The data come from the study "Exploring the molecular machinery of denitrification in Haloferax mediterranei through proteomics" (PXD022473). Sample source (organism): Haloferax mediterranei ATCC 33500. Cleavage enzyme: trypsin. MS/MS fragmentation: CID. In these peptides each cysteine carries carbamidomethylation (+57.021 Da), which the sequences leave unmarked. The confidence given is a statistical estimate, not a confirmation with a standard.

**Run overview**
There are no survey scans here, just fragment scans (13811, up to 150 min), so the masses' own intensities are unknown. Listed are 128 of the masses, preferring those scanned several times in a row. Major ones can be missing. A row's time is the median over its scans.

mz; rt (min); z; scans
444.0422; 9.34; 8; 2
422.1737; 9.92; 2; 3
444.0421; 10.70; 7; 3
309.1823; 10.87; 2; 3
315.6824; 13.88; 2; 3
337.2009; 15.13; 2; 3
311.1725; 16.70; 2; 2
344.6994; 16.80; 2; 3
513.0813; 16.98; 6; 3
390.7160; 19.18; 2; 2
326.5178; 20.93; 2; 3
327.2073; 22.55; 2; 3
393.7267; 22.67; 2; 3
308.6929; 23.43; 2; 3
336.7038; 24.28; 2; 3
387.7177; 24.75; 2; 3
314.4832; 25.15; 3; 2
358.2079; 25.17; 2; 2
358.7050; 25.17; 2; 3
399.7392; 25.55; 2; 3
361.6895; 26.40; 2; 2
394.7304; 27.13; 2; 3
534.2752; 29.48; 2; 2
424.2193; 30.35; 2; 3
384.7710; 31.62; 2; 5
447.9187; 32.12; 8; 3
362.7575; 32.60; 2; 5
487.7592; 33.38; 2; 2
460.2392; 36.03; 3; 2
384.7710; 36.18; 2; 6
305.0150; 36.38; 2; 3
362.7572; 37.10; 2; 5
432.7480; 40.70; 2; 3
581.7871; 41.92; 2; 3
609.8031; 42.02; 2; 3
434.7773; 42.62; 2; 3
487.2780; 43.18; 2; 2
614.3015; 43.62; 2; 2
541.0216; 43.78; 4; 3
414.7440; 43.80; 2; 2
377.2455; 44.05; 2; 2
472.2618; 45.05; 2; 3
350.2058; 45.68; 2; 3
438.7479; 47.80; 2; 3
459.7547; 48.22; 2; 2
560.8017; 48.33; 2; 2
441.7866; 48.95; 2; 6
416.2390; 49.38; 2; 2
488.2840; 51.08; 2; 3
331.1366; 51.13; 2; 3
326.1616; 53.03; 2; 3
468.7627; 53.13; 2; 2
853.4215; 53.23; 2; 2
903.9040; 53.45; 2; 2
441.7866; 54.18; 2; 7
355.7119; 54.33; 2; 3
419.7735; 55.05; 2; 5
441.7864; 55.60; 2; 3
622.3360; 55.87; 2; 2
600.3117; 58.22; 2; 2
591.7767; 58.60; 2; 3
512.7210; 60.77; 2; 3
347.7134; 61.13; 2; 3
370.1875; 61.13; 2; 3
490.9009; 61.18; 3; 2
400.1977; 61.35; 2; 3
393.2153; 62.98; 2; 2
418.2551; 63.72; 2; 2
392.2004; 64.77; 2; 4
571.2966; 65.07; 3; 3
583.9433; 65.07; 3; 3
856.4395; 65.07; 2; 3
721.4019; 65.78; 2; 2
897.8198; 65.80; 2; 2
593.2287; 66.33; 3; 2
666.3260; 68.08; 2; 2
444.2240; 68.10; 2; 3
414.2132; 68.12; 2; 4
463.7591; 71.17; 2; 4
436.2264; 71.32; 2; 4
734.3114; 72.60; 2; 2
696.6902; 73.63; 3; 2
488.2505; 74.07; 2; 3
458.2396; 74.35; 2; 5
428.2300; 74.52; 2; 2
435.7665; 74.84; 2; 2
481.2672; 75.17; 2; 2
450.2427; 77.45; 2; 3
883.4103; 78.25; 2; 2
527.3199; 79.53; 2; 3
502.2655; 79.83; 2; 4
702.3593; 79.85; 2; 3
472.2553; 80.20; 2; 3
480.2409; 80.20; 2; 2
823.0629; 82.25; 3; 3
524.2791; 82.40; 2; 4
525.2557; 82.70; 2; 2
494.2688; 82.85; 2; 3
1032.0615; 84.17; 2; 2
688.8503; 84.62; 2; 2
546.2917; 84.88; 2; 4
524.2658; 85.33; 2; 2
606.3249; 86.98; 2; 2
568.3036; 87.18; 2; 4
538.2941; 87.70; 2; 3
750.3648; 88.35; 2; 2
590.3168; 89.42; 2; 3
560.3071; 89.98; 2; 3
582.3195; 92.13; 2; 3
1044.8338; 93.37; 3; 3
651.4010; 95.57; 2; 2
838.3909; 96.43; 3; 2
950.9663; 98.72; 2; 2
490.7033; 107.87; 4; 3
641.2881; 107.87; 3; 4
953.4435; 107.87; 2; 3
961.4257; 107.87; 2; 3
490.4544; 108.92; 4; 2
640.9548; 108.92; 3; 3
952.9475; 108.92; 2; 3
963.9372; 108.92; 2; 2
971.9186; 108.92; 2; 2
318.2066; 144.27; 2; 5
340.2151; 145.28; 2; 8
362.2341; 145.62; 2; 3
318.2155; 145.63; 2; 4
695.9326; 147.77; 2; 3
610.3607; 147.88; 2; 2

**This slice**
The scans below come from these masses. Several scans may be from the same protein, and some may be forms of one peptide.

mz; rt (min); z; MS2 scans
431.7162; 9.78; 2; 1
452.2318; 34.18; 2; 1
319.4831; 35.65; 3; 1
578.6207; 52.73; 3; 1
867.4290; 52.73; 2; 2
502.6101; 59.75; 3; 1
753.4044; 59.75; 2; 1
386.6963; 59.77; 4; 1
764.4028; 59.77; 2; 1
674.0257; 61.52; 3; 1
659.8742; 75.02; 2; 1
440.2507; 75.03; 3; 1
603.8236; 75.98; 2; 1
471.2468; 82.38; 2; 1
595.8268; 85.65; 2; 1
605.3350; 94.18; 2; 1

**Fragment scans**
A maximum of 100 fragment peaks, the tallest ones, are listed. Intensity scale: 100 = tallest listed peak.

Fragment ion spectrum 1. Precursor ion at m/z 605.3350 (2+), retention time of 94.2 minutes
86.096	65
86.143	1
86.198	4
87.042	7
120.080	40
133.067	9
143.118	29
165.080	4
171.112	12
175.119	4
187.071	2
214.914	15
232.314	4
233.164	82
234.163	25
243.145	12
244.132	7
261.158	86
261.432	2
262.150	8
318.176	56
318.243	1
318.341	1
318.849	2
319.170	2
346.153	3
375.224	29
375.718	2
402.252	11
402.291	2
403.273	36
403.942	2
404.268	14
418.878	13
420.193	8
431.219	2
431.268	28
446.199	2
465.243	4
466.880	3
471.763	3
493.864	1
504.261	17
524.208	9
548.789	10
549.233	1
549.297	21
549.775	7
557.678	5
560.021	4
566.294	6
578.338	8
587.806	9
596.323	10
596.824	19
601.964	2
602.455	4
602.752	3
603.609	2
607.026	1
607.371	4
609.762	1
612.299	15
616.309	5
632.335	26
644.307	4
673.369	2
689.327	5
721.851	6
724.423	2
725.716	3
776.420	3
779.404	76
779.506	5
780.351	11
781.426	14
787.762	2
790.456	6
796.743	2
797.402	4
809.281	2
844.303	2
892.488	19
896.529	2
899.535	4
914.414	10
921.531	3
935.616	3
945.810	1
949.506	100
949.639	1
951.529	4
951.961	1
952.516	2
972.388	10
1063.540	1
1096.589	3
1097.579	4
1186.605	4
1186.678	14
Explained peaks:
175.119  y1+
262.150  y2+
632.335  y5+
779.404  y6+
892.488  y7+
949.506  y8+
1096.589  y9+
548.789  y9++
261.158  b2+
318.176  b3+
431.268  b4+
578.338  b5+
243.145  b2-H2O+
233.164  a2+
596.323  prec-H2O++
596.824  prec-NH3++
143.118  int(GI-CO)
171.112  int(GI)
86.096  L/I immonium
120.080  F immonium
Proposed peptide: LFGIFQELSR [high]
Source protein: Serine protease (spi, I3R703)

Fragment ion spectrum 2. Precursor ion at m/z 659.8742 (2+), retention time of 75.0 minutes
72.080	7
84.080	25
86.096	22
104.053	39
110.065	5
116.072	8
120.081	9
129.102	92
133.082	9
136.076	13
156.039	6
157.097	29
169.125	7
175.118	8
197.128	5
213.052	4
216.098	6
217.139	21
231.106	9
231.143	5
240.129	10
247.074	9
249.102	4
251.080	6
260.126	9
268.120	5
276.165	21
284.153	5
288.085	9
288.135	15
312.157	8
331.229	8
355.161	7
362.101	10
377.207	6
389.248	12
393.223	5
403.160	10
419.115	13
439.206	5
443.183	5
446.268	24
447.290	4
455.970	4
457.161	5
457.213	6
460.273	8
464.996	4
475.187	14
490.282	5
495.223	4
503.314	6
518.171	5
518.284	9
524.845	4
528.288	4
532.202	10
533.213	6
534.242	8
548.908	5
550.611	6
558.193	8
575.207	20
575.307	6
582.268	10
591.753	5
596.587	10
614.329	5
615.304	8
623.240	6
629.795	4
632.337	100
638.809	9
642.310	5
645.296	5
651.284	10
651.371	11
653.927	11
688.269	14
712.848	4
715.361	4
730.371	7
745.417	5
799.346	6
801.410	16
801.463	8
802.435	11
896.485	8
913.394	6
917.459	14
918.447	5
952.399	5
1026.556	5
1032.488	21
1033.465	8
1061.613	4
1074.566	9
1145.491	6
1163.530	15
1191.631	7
Explained peaks:
801.463  y7+
1061.613  y9+
730.371  b6+
129.102  y1-H2O+
528.288  b9-H2O++
651.371  prec-NH3++
72.080  V immonium
84.080  K-NH3 immonium
86.096  L/I immonium
104.053  M immonium
120.081  F immonium
Proposed peptide: KEFLPDVMIVK [fairly high]
Source protein: Uncharacterized protein (HFX_0813, I3R2S5)

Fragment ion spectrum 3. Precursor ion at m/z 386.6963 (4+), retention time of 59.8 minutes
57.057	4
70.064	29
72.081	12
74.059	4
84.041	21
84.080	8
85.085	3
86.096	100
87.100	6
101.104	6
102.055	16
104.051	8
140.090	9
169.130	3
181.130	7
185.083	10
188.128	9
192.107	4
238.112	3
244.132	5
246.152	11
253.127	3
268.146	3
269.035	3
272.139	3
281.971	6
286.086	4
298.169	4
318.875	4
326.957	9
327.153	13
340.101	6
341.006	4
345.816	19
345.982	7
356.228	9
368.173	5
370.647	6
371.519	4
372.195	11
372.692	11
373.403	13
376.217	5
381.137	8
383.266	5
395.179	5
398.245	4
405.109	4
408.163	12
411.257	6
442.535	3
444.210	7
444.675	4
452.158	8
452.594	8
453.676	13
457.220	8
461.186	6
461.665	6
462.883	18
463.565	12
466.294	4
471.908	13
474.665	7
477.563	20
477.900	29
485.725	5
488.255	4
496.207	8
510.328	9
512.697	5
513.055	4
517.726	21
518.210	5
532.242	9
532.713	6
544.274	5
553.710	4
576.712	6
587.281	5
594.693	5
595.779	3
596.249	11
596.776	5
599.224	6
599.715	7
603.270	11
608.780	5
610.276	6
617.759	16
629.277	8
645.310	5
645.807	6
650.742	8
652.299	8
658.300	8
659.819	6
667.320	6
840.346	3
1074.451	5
Explained peaks: -
Proposed peptide: none found

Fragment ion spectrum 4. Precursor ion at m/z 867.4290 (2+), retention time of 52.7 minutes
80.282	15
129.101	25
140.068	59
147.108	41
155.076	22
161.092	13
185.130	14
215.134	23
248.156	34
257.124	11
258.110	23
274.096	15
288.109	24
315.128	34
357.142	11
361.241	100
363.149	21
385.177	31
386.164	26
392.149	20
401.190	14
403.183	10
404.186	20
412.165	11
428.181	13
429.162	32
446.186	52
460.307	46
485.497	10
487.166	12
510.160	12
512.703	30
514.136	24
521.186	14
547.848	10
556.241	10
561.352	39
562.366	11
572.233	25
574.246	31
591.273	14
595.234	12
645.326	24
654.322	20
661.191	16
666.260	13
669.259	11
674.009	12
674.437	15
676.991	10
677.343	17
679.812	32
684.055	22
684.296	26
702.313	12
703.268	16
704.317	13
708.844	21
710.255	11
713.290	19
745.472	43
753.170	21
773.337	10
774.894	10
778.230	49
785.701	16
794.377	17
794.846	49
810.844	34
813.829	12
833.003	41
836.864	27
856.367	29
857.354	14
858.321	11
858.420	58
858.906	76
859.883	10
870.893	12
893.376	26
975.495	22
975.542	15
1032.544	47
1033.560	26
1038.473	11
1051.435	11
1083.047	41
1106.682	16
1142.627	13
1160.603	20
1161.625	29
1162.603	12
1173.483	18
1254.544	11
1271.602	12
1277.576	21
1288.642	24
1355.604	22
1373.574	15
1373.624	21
Explained peaks:
248.156  y2+
361.241  y3+
460.307  y4+
561.352  y5+
674.437  y6+
745.472  y7+
975.542  y9+
1032.544  y10+
1160.603  y11+
1288.642  y12+
446.186  b5+
574.246  b6+
702.313  b7+
1173.483  b12+
1373.624  b14+
129.101  y1-H2O+
1142.627  y11-H2O+
357.142  b4-H2O+
428.181  b5-H2O+
556.241  b6-H2O+
684.296  b7-H2O+
1355.604  b14-H2O+
161.092  a2+
858.420  prec-H2O++
858.906  prec-NH3++
385.177  int(GAQQ)
386.164  int(EGAQ)
Proposed peptide: STEGAQQGDDAITVLTK [high]
Source protein: Membrane protease subunit, stomatin/prohibitin (hflC, I3R0Y1)

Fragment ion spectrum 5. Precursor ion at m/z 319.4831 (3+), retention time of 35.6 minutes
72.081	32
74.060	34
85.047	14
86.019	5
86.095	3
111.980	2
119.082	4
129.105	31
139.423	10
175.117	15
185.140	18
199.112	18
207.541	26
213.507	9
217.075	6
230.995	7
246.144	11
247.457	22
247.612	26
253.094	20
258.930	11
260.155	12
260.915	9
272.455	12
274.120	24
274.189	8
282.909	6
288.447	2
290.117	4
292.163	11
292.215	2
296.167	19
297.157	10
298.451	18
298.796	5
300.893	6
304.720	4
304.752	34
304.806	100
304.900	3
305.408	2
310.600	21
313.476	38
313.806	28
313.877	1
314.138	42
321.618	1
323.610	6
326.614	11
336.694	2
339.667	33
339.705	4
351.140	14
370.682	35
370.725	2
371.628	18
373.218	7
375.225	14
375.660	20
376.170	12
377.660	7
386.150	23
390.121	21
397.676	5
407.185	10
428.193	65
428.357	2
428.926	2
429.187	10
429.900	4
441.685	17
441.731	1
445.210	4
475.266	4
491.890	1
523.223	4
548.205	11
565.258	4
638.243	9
Explained peaks:
175.117  y1+
274.189  y2+
375.225  y3+
314.138  y5++
370.682  y6++
247.457  y6+++
428.193  y7++
74.060  a1+
313.476  prec-H2O+++
313.806  prec-NH3+++
72.081  V immonium
86.095  L/I immonium
Proposed peptide: TDIDVTVR + a calcium ion in place of two protons (+37.947 Da) (site open) [fairly high]
Source protein: Membrane protease subunit, stomatin/prohibitin (hflC, I3R0Y1)

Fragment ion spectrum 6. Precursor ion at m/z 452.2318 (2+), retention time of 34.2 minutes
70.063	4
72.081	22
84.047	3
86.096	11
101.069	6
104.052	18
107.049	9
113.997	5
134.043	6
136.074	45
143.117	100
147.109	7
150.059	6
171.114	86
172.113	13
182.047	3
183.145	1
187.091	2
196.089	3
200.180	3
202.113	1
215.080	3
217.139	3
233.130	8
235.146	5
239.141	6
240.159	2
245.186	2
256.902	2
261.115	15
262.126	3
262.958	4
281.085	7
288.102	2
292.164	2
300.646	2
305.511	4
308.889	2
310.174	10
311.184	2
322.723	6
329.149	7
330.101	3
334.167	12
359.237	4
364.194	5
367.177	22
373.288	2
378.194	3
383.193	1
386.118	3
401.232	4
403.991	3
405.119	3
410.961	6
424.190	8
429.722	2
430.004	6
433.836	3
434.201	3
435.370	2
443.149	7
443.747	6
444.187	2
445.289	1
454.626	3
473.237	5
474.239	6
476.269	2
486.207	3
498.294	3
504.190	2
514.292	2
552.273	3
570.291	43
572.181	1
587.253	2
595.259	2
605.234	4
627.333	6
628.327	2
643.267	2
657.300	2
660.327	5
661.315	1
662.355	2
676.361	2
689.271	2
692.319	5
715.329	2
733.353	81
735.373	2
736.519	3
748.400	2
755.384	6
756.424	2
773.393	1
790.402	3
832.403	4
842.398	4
Explained peaks:
310.174  y2+
473.237  y3+
570.291  y4+
733.353  y5+
367.177  y5++
171.114  b2+
292.164  y2-H2O+
143.117  a2+
70.063  P immonium
72.081  V immonium
136.074  Y immonium
Proposed peptide: AVYPYYK [fairly high]
Source protein: Uncharacterized protein (HFX_0813, I3R2S5)

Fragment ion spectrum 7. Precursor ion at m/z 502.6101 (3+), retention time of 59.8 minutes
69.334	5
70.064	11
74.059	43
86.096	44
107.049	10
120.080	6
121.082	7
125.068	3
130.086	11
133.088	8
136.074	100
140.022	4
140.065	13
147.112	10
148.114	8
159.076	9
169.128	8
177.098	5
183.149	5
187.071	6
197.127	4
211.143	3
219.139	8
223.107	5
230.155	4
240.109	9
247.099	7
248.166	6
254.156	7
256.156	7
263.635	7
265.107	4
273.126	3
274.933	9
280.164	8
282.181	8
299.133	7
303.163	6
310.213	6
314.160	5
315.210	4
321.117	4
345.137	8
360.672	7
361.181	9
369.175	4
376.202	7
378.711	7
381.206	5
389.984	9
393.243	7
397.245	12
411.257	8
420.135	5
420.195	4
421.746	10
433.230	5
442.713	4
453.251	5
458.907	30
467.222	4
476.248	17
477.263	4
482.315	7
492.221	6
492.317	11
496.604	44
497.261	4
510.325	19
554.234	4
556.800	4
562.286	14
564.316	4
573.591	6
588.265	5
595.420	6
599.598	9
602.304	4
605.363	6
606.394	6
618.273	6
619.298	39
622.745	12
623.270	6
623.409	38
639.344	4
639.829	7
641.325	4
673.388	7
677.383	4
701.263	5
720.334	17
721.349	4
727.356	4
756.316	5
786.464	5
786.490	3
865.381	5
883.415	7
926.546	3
Explained peaks:
147.112  y1+
74.059  y1++
433.230  y4+
562.286  y5+
619.298  y6+
720.334  y7+
360.672  y7++
883.415  y8+
211.143  b2+
310.213  b3+
411.257  b4+
510.325  b5+
623.409  b6+
786.464  b7+
130.086  y1-NH3+
273.126  y5-NH3++
639.344  y12-H2O++
639.829  y12-NH3++
393.243  b4-H2O+
492.317  b5-H2O+
926.546  b9-H2O+
183.149  a2+
496.604  prec-H2O+++
159.076  int(TG)
187.071  int(GE)
197.127  int(PV)
345.137  int(TGEG)
397.245  int(PVTV)
673.388  int(PVTVIY)
70.064  P immonium
86.096  L/I immonium
136.074  Y immonium
Proposed peptide: LPVTVIYTGEGQTK [high]
Source protein: Membrane protease subunit, stomatin/prohibitin (hflC, I3R0Y1)

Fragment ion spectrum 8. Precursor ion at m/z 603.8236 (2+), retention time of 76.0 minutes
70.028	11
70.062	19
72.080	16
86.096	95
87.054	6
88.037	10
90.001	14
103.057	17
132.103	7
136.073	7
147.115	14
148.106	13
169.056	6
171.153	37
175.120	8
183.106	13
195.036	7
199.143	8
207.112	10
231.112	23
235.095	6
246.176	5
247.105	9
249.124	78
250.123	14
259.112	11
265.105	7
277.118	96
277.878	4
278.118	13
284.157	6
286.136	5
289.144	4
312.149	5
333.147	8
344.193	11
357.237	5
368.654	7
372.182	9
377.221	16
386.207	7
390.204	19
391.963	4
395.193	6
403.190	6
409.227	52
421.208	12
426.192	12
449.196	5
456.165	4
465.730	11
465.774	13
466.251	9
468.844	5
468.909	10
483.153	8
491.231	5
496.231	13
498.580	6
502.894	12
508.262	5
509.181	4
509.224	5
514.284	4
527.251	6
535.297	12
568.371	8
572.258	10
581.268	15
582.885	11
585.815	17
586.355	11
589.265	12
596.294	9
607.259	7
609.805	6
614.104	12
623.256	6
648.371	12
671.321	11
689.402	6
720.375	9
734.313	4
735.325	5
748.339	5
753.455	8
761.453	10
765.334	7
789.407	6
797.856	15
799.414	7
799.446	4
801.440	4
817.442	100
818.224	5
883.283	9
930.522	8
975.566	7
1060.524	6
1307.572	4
Explained peaks:
147.115  y1+
817.442  y7+
409.227  y7++
930.522  y8+
465.774  y8++
277.118  b2+
390.204  b3+
1060.524  b9+
753.455  y7-CH4SO+
799.446  y7-H2O+
259.112  b2-H2O+
249.124  a2+
70.062  P immonium
72.080  V immonium
86.096  L/I immonium
Proposed peptide: EFLPDVM[+15.9949]IVK [medium]
Source protein: Uncharacterized protein (HFX_0813, I3R2S5), if the peptide is right

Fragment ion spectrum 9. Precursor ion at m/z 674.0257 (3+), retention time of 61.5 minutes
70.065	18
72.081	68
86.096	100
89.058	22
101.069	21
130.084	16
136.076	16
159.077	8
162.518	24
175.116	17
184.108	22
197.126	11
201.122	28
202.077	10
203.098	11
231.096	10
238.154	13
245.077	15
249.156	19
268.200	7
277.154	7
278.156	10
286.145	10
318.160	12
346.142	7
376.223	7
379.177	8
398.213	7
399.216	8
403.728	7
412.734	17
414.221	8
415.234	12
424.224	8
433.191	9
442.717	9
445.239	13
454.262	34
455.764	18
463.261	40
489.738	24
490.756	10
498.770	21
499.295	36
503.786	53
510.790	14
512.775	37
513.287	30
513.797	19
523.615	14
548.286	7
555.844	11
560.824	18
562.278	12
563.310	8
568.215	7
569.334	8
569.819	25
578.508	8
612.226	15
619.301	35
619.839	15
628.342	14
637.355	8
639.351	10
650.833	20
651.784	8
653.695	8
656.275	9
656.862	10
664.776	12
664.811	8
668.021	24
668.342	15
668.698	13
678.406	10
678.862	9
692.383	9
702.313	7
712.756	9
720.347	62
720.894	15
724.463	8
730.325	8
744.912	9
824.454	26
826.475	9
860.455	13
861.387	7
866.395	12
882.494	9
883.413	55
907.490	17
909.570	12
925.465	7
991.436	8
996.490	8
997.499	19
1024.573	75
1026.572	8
Against scan 7, this peptide measures about 514.25 Da heavier. Recurring here: that scan's y5+, y6+, y7+ and y8+. Shifted by that mass: that scan's b3+ to 824.454 (b8+ here), b5+ to 1024.573 (b10+ here).
Explained peaks:
376.223  y3+
562.278  y5+
619.301  y6+
720.347  y7+
883.413  y8+
996.490  y9+
548.286  y10++
231.096  b2+
628.342  b6+
824.454  b8+
412.734  b8++
463.261  b9++
1024.573  b10+
569.334  b11++
415.234  y4-H2O+
866.395  y8-NH3+
639.351  y12-H2O++
744.912  y14-NH3++
403.728  b8-H2O++
907.490  b9-H2O+
454.262  b9-H2O++
503.786  b10-H2O++
560.824  b11-NH3++
692.383  b13-H2O++
720.894  b14-H2O++
668.021  prec-H2O+++
668.342  prec-NH3+++
159.077  int(TG)
197.126  int(PV)
201.122  int(VT)
277.154  int(IY)
70.065  P immonium
72.081  V immonium
86.096  L/I immonium
101.069  Q immonium
136.076  Y immonium
Proposed peptide: TEAGRLPVTVIYTGEGQTK [high]
Source protein: Membrane protease subunit, stomatin/prohibitin (hflC, I3R0Y1)

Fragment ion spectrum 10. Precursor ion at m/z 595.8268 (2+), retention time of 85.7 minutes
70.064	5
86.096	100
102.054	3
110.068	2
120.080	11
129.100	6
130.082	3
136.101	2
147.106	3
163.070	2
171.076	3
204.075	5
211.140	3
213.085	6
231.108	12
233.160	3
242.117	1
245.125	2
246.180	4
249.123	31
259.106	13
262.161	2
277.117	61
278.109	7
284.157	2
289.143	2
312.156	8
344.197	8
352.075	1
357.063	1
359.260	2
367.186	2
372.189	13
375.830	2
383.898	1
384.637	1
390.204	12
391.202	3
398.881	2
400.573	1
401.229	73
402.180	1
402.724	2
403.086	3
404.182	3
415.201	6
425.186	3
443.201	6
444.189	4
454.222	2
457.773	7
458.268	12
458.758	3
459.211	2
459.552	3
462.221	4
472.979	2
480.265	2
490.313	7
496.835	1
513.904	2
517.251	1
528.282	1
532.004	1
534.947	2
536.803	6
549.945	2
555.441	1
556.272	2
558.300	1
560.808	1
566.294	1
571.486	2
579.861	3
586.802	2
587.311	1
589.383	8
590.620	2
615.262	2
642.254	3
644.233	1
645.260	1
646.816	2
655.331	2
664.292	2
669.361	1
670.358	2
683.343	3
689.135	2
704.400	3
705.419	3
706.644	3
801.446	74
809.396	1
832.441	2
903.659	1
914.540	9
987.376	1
Explained peaks:
246.180  y2+
359.260  y3+
490.313  y4+
589.383  y5+
704.400  y6+
801.446  y7+
401.229  y7++
914.540  y8+
457.773  y8++
277.117  b2+
390.204  b3+
344.197  y6-NH3++
259.106  b2-H2O+
372.189  b3-H2O+
683.343  b6-H2O+
102.054  a1+
249.123  a2+
587.311  prec-NH3++
213.085  int(PD)
312.156  int(PDV)
70.064  P immonium
86.096  L/I immonium
120.080  F immonium
Proposed peptide: EFLPDVMIVK [high]
Source protein: Uncharacterized protein (HFX_0813, I3R2S5)

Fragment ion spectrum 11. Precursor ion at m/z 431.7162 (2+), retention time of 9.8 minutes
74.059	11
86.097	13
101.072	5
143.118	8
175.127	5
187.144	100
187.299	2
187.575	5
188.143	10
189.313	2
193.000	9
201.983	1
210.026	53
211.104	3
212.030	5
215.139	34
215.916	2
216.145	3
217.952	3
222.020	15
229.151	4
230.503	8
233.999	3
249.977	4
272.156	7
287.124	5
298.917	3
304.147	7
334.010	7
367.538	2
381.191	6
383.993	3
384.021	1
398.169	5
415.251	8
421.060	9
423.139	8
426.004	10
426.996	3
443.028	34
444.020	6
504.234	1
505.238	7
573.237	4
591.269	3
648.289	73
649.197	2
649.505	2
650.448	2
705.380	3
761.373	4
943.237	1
Explained peaks:
504.234  y4+
591.269  y5+
648.289  y6+
761.373  y7+
381.191  y7++
215.139  b2+
272.156  b3+
74.059  a1+
187.144  a2+
86.097  L/I immonium
Proposed peptide: TLGSAEER [fairly high]
Source protein: Membrane protease subunit, stomatin/prohibitin (hflC, I3R0Y1)

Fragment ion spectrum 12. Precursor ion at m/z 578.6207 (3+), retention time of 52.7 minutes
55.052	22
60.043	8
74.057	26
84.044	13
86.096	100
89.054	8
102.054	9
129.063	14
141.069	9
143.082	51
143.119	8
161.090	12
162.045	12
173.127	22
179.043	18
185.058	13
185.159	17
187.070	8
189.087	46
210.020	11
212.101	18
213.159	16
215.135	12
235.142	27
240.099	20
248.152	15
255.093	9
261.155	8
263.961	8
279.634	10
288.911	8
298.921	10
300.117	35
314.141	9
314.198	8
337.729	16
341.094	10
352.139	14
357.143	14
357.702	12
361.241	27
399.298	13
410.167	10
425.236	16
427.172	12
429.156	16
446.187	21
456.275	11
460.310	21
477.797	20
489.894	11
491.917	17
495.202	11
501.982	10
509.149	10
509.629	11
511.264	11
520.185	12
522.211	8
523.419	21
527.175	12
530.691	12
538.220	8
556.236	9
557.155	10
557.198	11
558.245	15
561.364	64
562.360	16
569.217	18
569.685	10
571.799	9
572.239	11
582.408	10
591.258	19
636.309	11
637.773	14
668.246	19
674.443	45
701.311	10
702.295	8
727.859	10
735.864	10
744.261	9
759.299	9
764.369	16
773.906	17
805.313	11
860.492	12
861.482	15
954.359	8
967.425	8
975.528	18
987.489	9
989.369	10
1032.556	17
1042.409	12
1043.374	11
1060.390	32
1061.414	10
Same neutral mass as scan 4, in a different charge state and at about the same time. Recurring here: that scan's b5+, y3+, y4+, y5+, y6+, y9+ and y10+.
Explained peaks:
361.241  y3+
460.310  y4+
561.364  y5+
674.443  y6+
337.729  y6++
860.492  y8+
975.528  y9+
1032.556  y10+
189.087  b2+
446.187  b5+
702.295  b7+
989.369  b10+
571.799  y11-H2O++
300.117  b3-H2O+
357.143  b4-H2O+
556.236  b6-H2O+
1042.409  b11-H2O+
1043.374  b11-NH3+
60.043  a1+
161.090  a2+
84.044  E-H2O immonium
86.096  L/I immonium
102.054  E immonium
Proposed peptide: STEGAQQGDDAITVLTK [high]
Source protein: Membrane protease subunit, stomatin/prohibitin (hflC, I3R0Y1)

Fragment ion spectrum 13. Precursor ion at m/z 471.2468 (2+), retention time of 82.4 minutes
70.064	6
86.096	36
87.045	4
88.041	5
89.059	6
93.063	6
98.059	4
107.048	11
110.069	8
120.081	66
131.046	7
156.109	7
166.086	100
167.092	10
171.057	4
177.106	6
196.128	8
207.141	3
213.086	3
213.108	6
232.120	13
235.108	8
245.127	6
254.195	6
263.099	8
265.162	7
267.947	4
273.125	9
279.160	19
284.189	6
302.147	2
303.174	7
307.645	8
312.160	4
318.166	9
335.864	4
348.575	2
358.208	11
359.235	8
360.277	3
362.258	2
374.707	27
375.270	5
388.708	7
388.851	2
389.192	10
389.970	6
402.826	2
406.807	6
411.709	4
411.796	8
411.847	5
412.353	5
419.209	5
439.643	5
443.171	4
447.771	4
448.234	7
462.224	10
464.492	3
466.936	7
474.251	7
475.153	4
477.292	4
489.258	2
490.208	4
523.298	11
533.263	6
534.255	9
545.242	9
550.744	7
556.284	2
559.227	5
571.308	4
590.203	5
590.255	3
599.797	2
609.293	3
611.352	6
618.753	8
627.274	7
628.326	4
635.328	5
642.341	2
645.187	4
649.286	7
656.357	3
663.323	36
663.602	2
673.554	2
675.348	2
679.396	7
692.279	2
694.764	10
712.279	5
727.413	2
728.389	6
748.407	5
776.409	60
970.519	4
Explained peaks:
166.086  y1+
523.298  y4+
679.396  y5+
263.099  b2+
419.209  b3+
663.323  b5+
776.409  b6+
388.708  b6++
235.108  a2+
635.328  a5+
245.127  int(PF)
70.064  P immonium
86.096  L/I immonium
88.041  D immonium
120.081  F immonium
Proposed peptide: FDRPFLF [medium]
Source protein: Serine protease (spi, I3R703), if the peptide is right

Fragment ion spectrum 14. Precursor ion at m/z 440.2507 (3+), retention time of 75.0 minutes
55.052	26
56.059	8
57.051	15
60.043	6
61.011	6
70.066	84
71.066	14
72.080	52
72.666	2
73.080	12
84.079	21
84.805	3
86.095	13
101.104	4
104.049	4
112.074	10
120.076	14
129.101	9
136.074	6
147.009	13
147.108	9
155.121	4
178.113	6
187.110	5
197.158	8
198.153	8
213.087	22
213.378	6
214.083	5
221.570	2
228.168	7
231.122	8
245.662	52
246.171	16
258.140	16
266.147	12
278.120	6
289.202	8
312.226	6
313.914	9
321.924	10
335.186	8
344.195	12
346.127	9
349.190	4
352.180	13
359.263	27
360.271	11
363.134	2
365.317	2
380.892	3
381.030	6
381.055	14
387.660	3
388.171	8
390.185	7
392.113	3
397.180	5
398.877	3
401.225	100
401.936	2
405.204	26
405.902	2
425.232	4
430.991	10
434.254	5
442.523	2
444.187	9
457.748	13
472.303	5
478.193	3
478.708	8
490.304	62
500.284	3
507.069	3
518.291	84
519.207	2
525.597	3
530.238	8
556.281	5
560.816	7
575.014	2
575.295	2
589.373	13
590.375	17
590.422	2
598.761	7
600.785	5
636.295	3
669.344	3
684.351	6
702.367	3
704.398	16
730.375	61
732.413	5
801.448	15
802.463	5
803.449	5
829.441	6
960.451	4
Compared with scan 10, this peptide measures about 128.09 Da heavier. Shared peaks include that scan's y3+, y4+, y5+, y6+, y7+ and y7++. Moved by the same mass: that scan's b2+ to 405.204 (b3+ here), b3+ to 518.291 (b4+ here).
Explained peaks:
359.263  y3+
490.304  y4+
589.373  y5+
704.398  y6+
801.448  y7+
401.225  y7++
258.140  b2+
405.204  b3+
518.291  b4+
730.375  b6+
829.441  b7+
129.101  y1-H2O+
228.168  y2-H2O+
344.195  y6-NH3++
500.284  b4-H2O+
434.254  prec-H2O+++
213.087  int(PD)
70.066  P immonium
72.080  V immonium
84.079  K-NH3 immonium
86.095  L/I immonium
104.049  M immonium
Proposed peptide: KEFLPDVMIVK [high]
Source protein: Uncharacterized protein (HFX_0813, I3R2S5)

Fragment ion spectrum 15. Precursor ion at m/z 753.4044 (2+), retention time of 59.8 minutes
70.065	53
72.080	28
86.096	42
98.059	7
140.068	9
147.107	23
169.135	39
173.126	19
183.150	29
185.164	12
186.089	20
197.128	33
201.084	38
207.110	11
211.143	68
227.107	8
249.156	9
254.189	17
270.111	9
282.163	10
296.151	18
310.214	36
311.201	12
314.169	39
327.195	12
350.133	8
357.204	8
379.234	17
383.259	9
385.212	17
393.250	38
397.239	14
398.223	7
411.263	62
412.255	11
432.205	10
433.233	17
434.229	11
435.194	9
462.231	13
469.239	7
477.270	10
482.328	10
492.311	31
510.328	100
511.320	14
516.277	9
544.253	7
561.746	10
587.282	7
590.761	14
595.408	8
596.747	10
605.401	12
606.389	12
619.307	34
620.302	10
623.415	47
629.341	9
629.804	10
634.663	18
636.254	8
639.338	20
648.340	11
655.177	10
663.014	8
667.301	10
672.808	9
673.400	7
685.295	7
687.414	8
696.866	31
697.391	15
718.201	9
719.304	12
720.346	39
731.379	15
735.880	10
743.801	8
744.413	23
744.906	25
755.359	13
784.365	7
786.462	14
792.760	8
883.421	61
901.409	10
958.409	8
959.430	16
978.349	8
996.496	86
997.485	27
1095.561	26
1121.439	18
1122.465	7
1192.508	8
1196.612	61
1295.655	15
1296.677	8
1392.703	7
Same neutral mass as scan 7, in a different charge state and at about the same time. Shared peaks include scan 7's b4+, b5+, b6+, b7+, y4+, y6+, y7+ and y8+.
Explained peaks:
433.233  y4+
619.307  y6+
720.346  y7+
883.421  y8+
996.496  y9+
1095.561  y10+
1196.612  y11+
648.340  y12++
696.866  y13++
211.143  b2+
310.214  b3+
411.263  b4+
510.328  b5+
623.415  b6+
786.462  b7+
639.338  y12-H2O++
393.250  b4-H2O+
492.311  b5-H2O+
605.401  b6-H2O+
183.150  a2+
744.413  prec-H2O++
744.906  prec-NH3++
169.135  int(PV-CO)
197.128  int(PV)
477.270  int(TVIY)
70.065  P immonium
72.080  V immonium
86.096  L/I immonium
Proposed peptide: LPVTVIYTGEGQTK [fairly high]
Source protein: Membrane protease subunit, stomatin/prohibitin (hflC, I3R0Y1)

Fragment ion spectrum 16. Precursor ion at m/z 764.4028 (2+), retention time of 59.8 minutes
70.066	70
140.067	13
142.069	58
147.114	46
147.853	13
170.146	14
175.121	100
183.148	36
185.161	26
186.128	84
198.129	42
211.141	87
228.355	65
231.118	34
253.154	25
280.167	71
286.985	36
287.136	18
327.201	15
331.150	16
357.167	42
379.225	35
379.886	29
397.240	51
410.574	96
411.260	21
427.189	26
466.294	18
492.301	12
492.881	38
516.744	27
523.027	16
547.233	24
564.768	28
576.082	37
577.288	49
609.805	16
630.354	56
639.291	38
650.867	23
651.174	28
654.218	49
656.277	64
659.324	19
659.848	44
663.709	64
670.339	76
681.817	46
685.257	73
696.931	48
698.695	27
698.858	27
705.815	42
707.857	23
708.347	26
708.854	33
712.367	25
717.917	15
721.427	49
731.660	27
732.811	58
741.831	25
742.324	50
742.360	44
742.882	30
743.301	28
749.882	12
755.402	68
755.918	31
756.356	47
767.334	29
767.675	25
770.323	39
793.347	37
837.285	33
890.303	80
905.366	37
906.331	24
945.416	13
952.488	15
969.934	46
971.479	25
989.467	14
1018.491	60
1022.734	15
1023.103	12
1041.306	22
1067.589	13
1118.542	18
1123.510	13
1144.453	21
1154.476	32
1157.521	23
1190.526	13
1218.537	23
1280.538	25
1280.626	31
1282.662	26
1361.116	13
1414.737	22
Explained peaks:
147.114  y1+
742.324  y7+
1018.491  y9+
609.805  y11++
659.324  y12++
1414.737  y13+
707.857  y13++
211.141  b2+
411.260  b4+
1280.626  b12+
698.858  y13-H2O++
183.148  a2+
755.402  prec-H2O++
70.066  P immonium
Proposed peptide: LPVTVIYTGEGQTK with a sodium ion in place of a proton (+21.982 Da); the site is not settled [low]
Source protein: Membrane protease subunit, stomatin/prohibitin (hflC, I3R0Y1), if the peptide is right

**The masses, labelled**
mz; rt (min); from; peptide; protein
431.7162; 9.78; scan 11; TLGSAEER; hflC
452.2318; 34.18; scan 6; AVYPYYK; Uncharacterized protein (I3R2S5)
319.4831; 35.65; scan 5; TDIDVTVR and a calcium ion in place of two protons (+37.947 Da), position not fixed by the fragments; hflC
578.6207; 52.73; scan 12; STEGAQQGDDAITVLTK; hflC
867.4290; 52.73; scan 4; STEGAQQGDDAITVLTK; hflC
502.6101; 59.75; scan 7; LPVTVIYTGEGQTK; hflC
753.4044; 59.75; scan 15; LPVTVIYTGEGQTK; hflC
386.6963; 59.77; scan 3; no label; -
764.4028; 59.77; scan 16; LPVTVIYTGEGQTK plus a sodium ion in place of a proton (+21.982 Da), site not determined (only a guess); hflC, if the peptide is right
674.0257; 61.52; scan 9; TEAGRLPVTVIYTGEGQTK; hflC
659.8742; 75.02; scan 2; KEFLPDVMIVK; Uncharacterized protein (I3R2S5)
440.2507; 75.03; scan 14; KEFLPDVMIVK; Uncharacterized protein (I3R2S5)
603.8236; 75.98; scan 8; EFLPDVM[+15.9949]IVK (uncertain); Uncharacterized protein (I3R2S5), if the peptide is right
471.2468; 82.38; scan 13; FDRPFLF (uncertain); spi, if the peptide is right
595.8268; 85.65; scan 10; EFLPDVMIVK; Uncharacterized protein (I3R2S5)
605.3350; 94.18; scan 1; LFGIFQELSR; spi

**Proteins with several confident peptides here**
- Scans 2, 6, 10 and 14: 3 peptides of Uncharacterized protein (HFX_0813, I3R2S5). These scans cover residues 79-89 and 124-130 of its 131 residues. Scan 8 may belong here too.
- Scans 4, 5, 7, 9, 11, 12 and 15: 5 peptides of Membrane protease subunit, stomatin/prohibitin (hflC, I3R0Y1). These scans cover residues 92-108, 113-120, 137-144 and 156-174 of its 332 residues. Scan 16 may belong here too.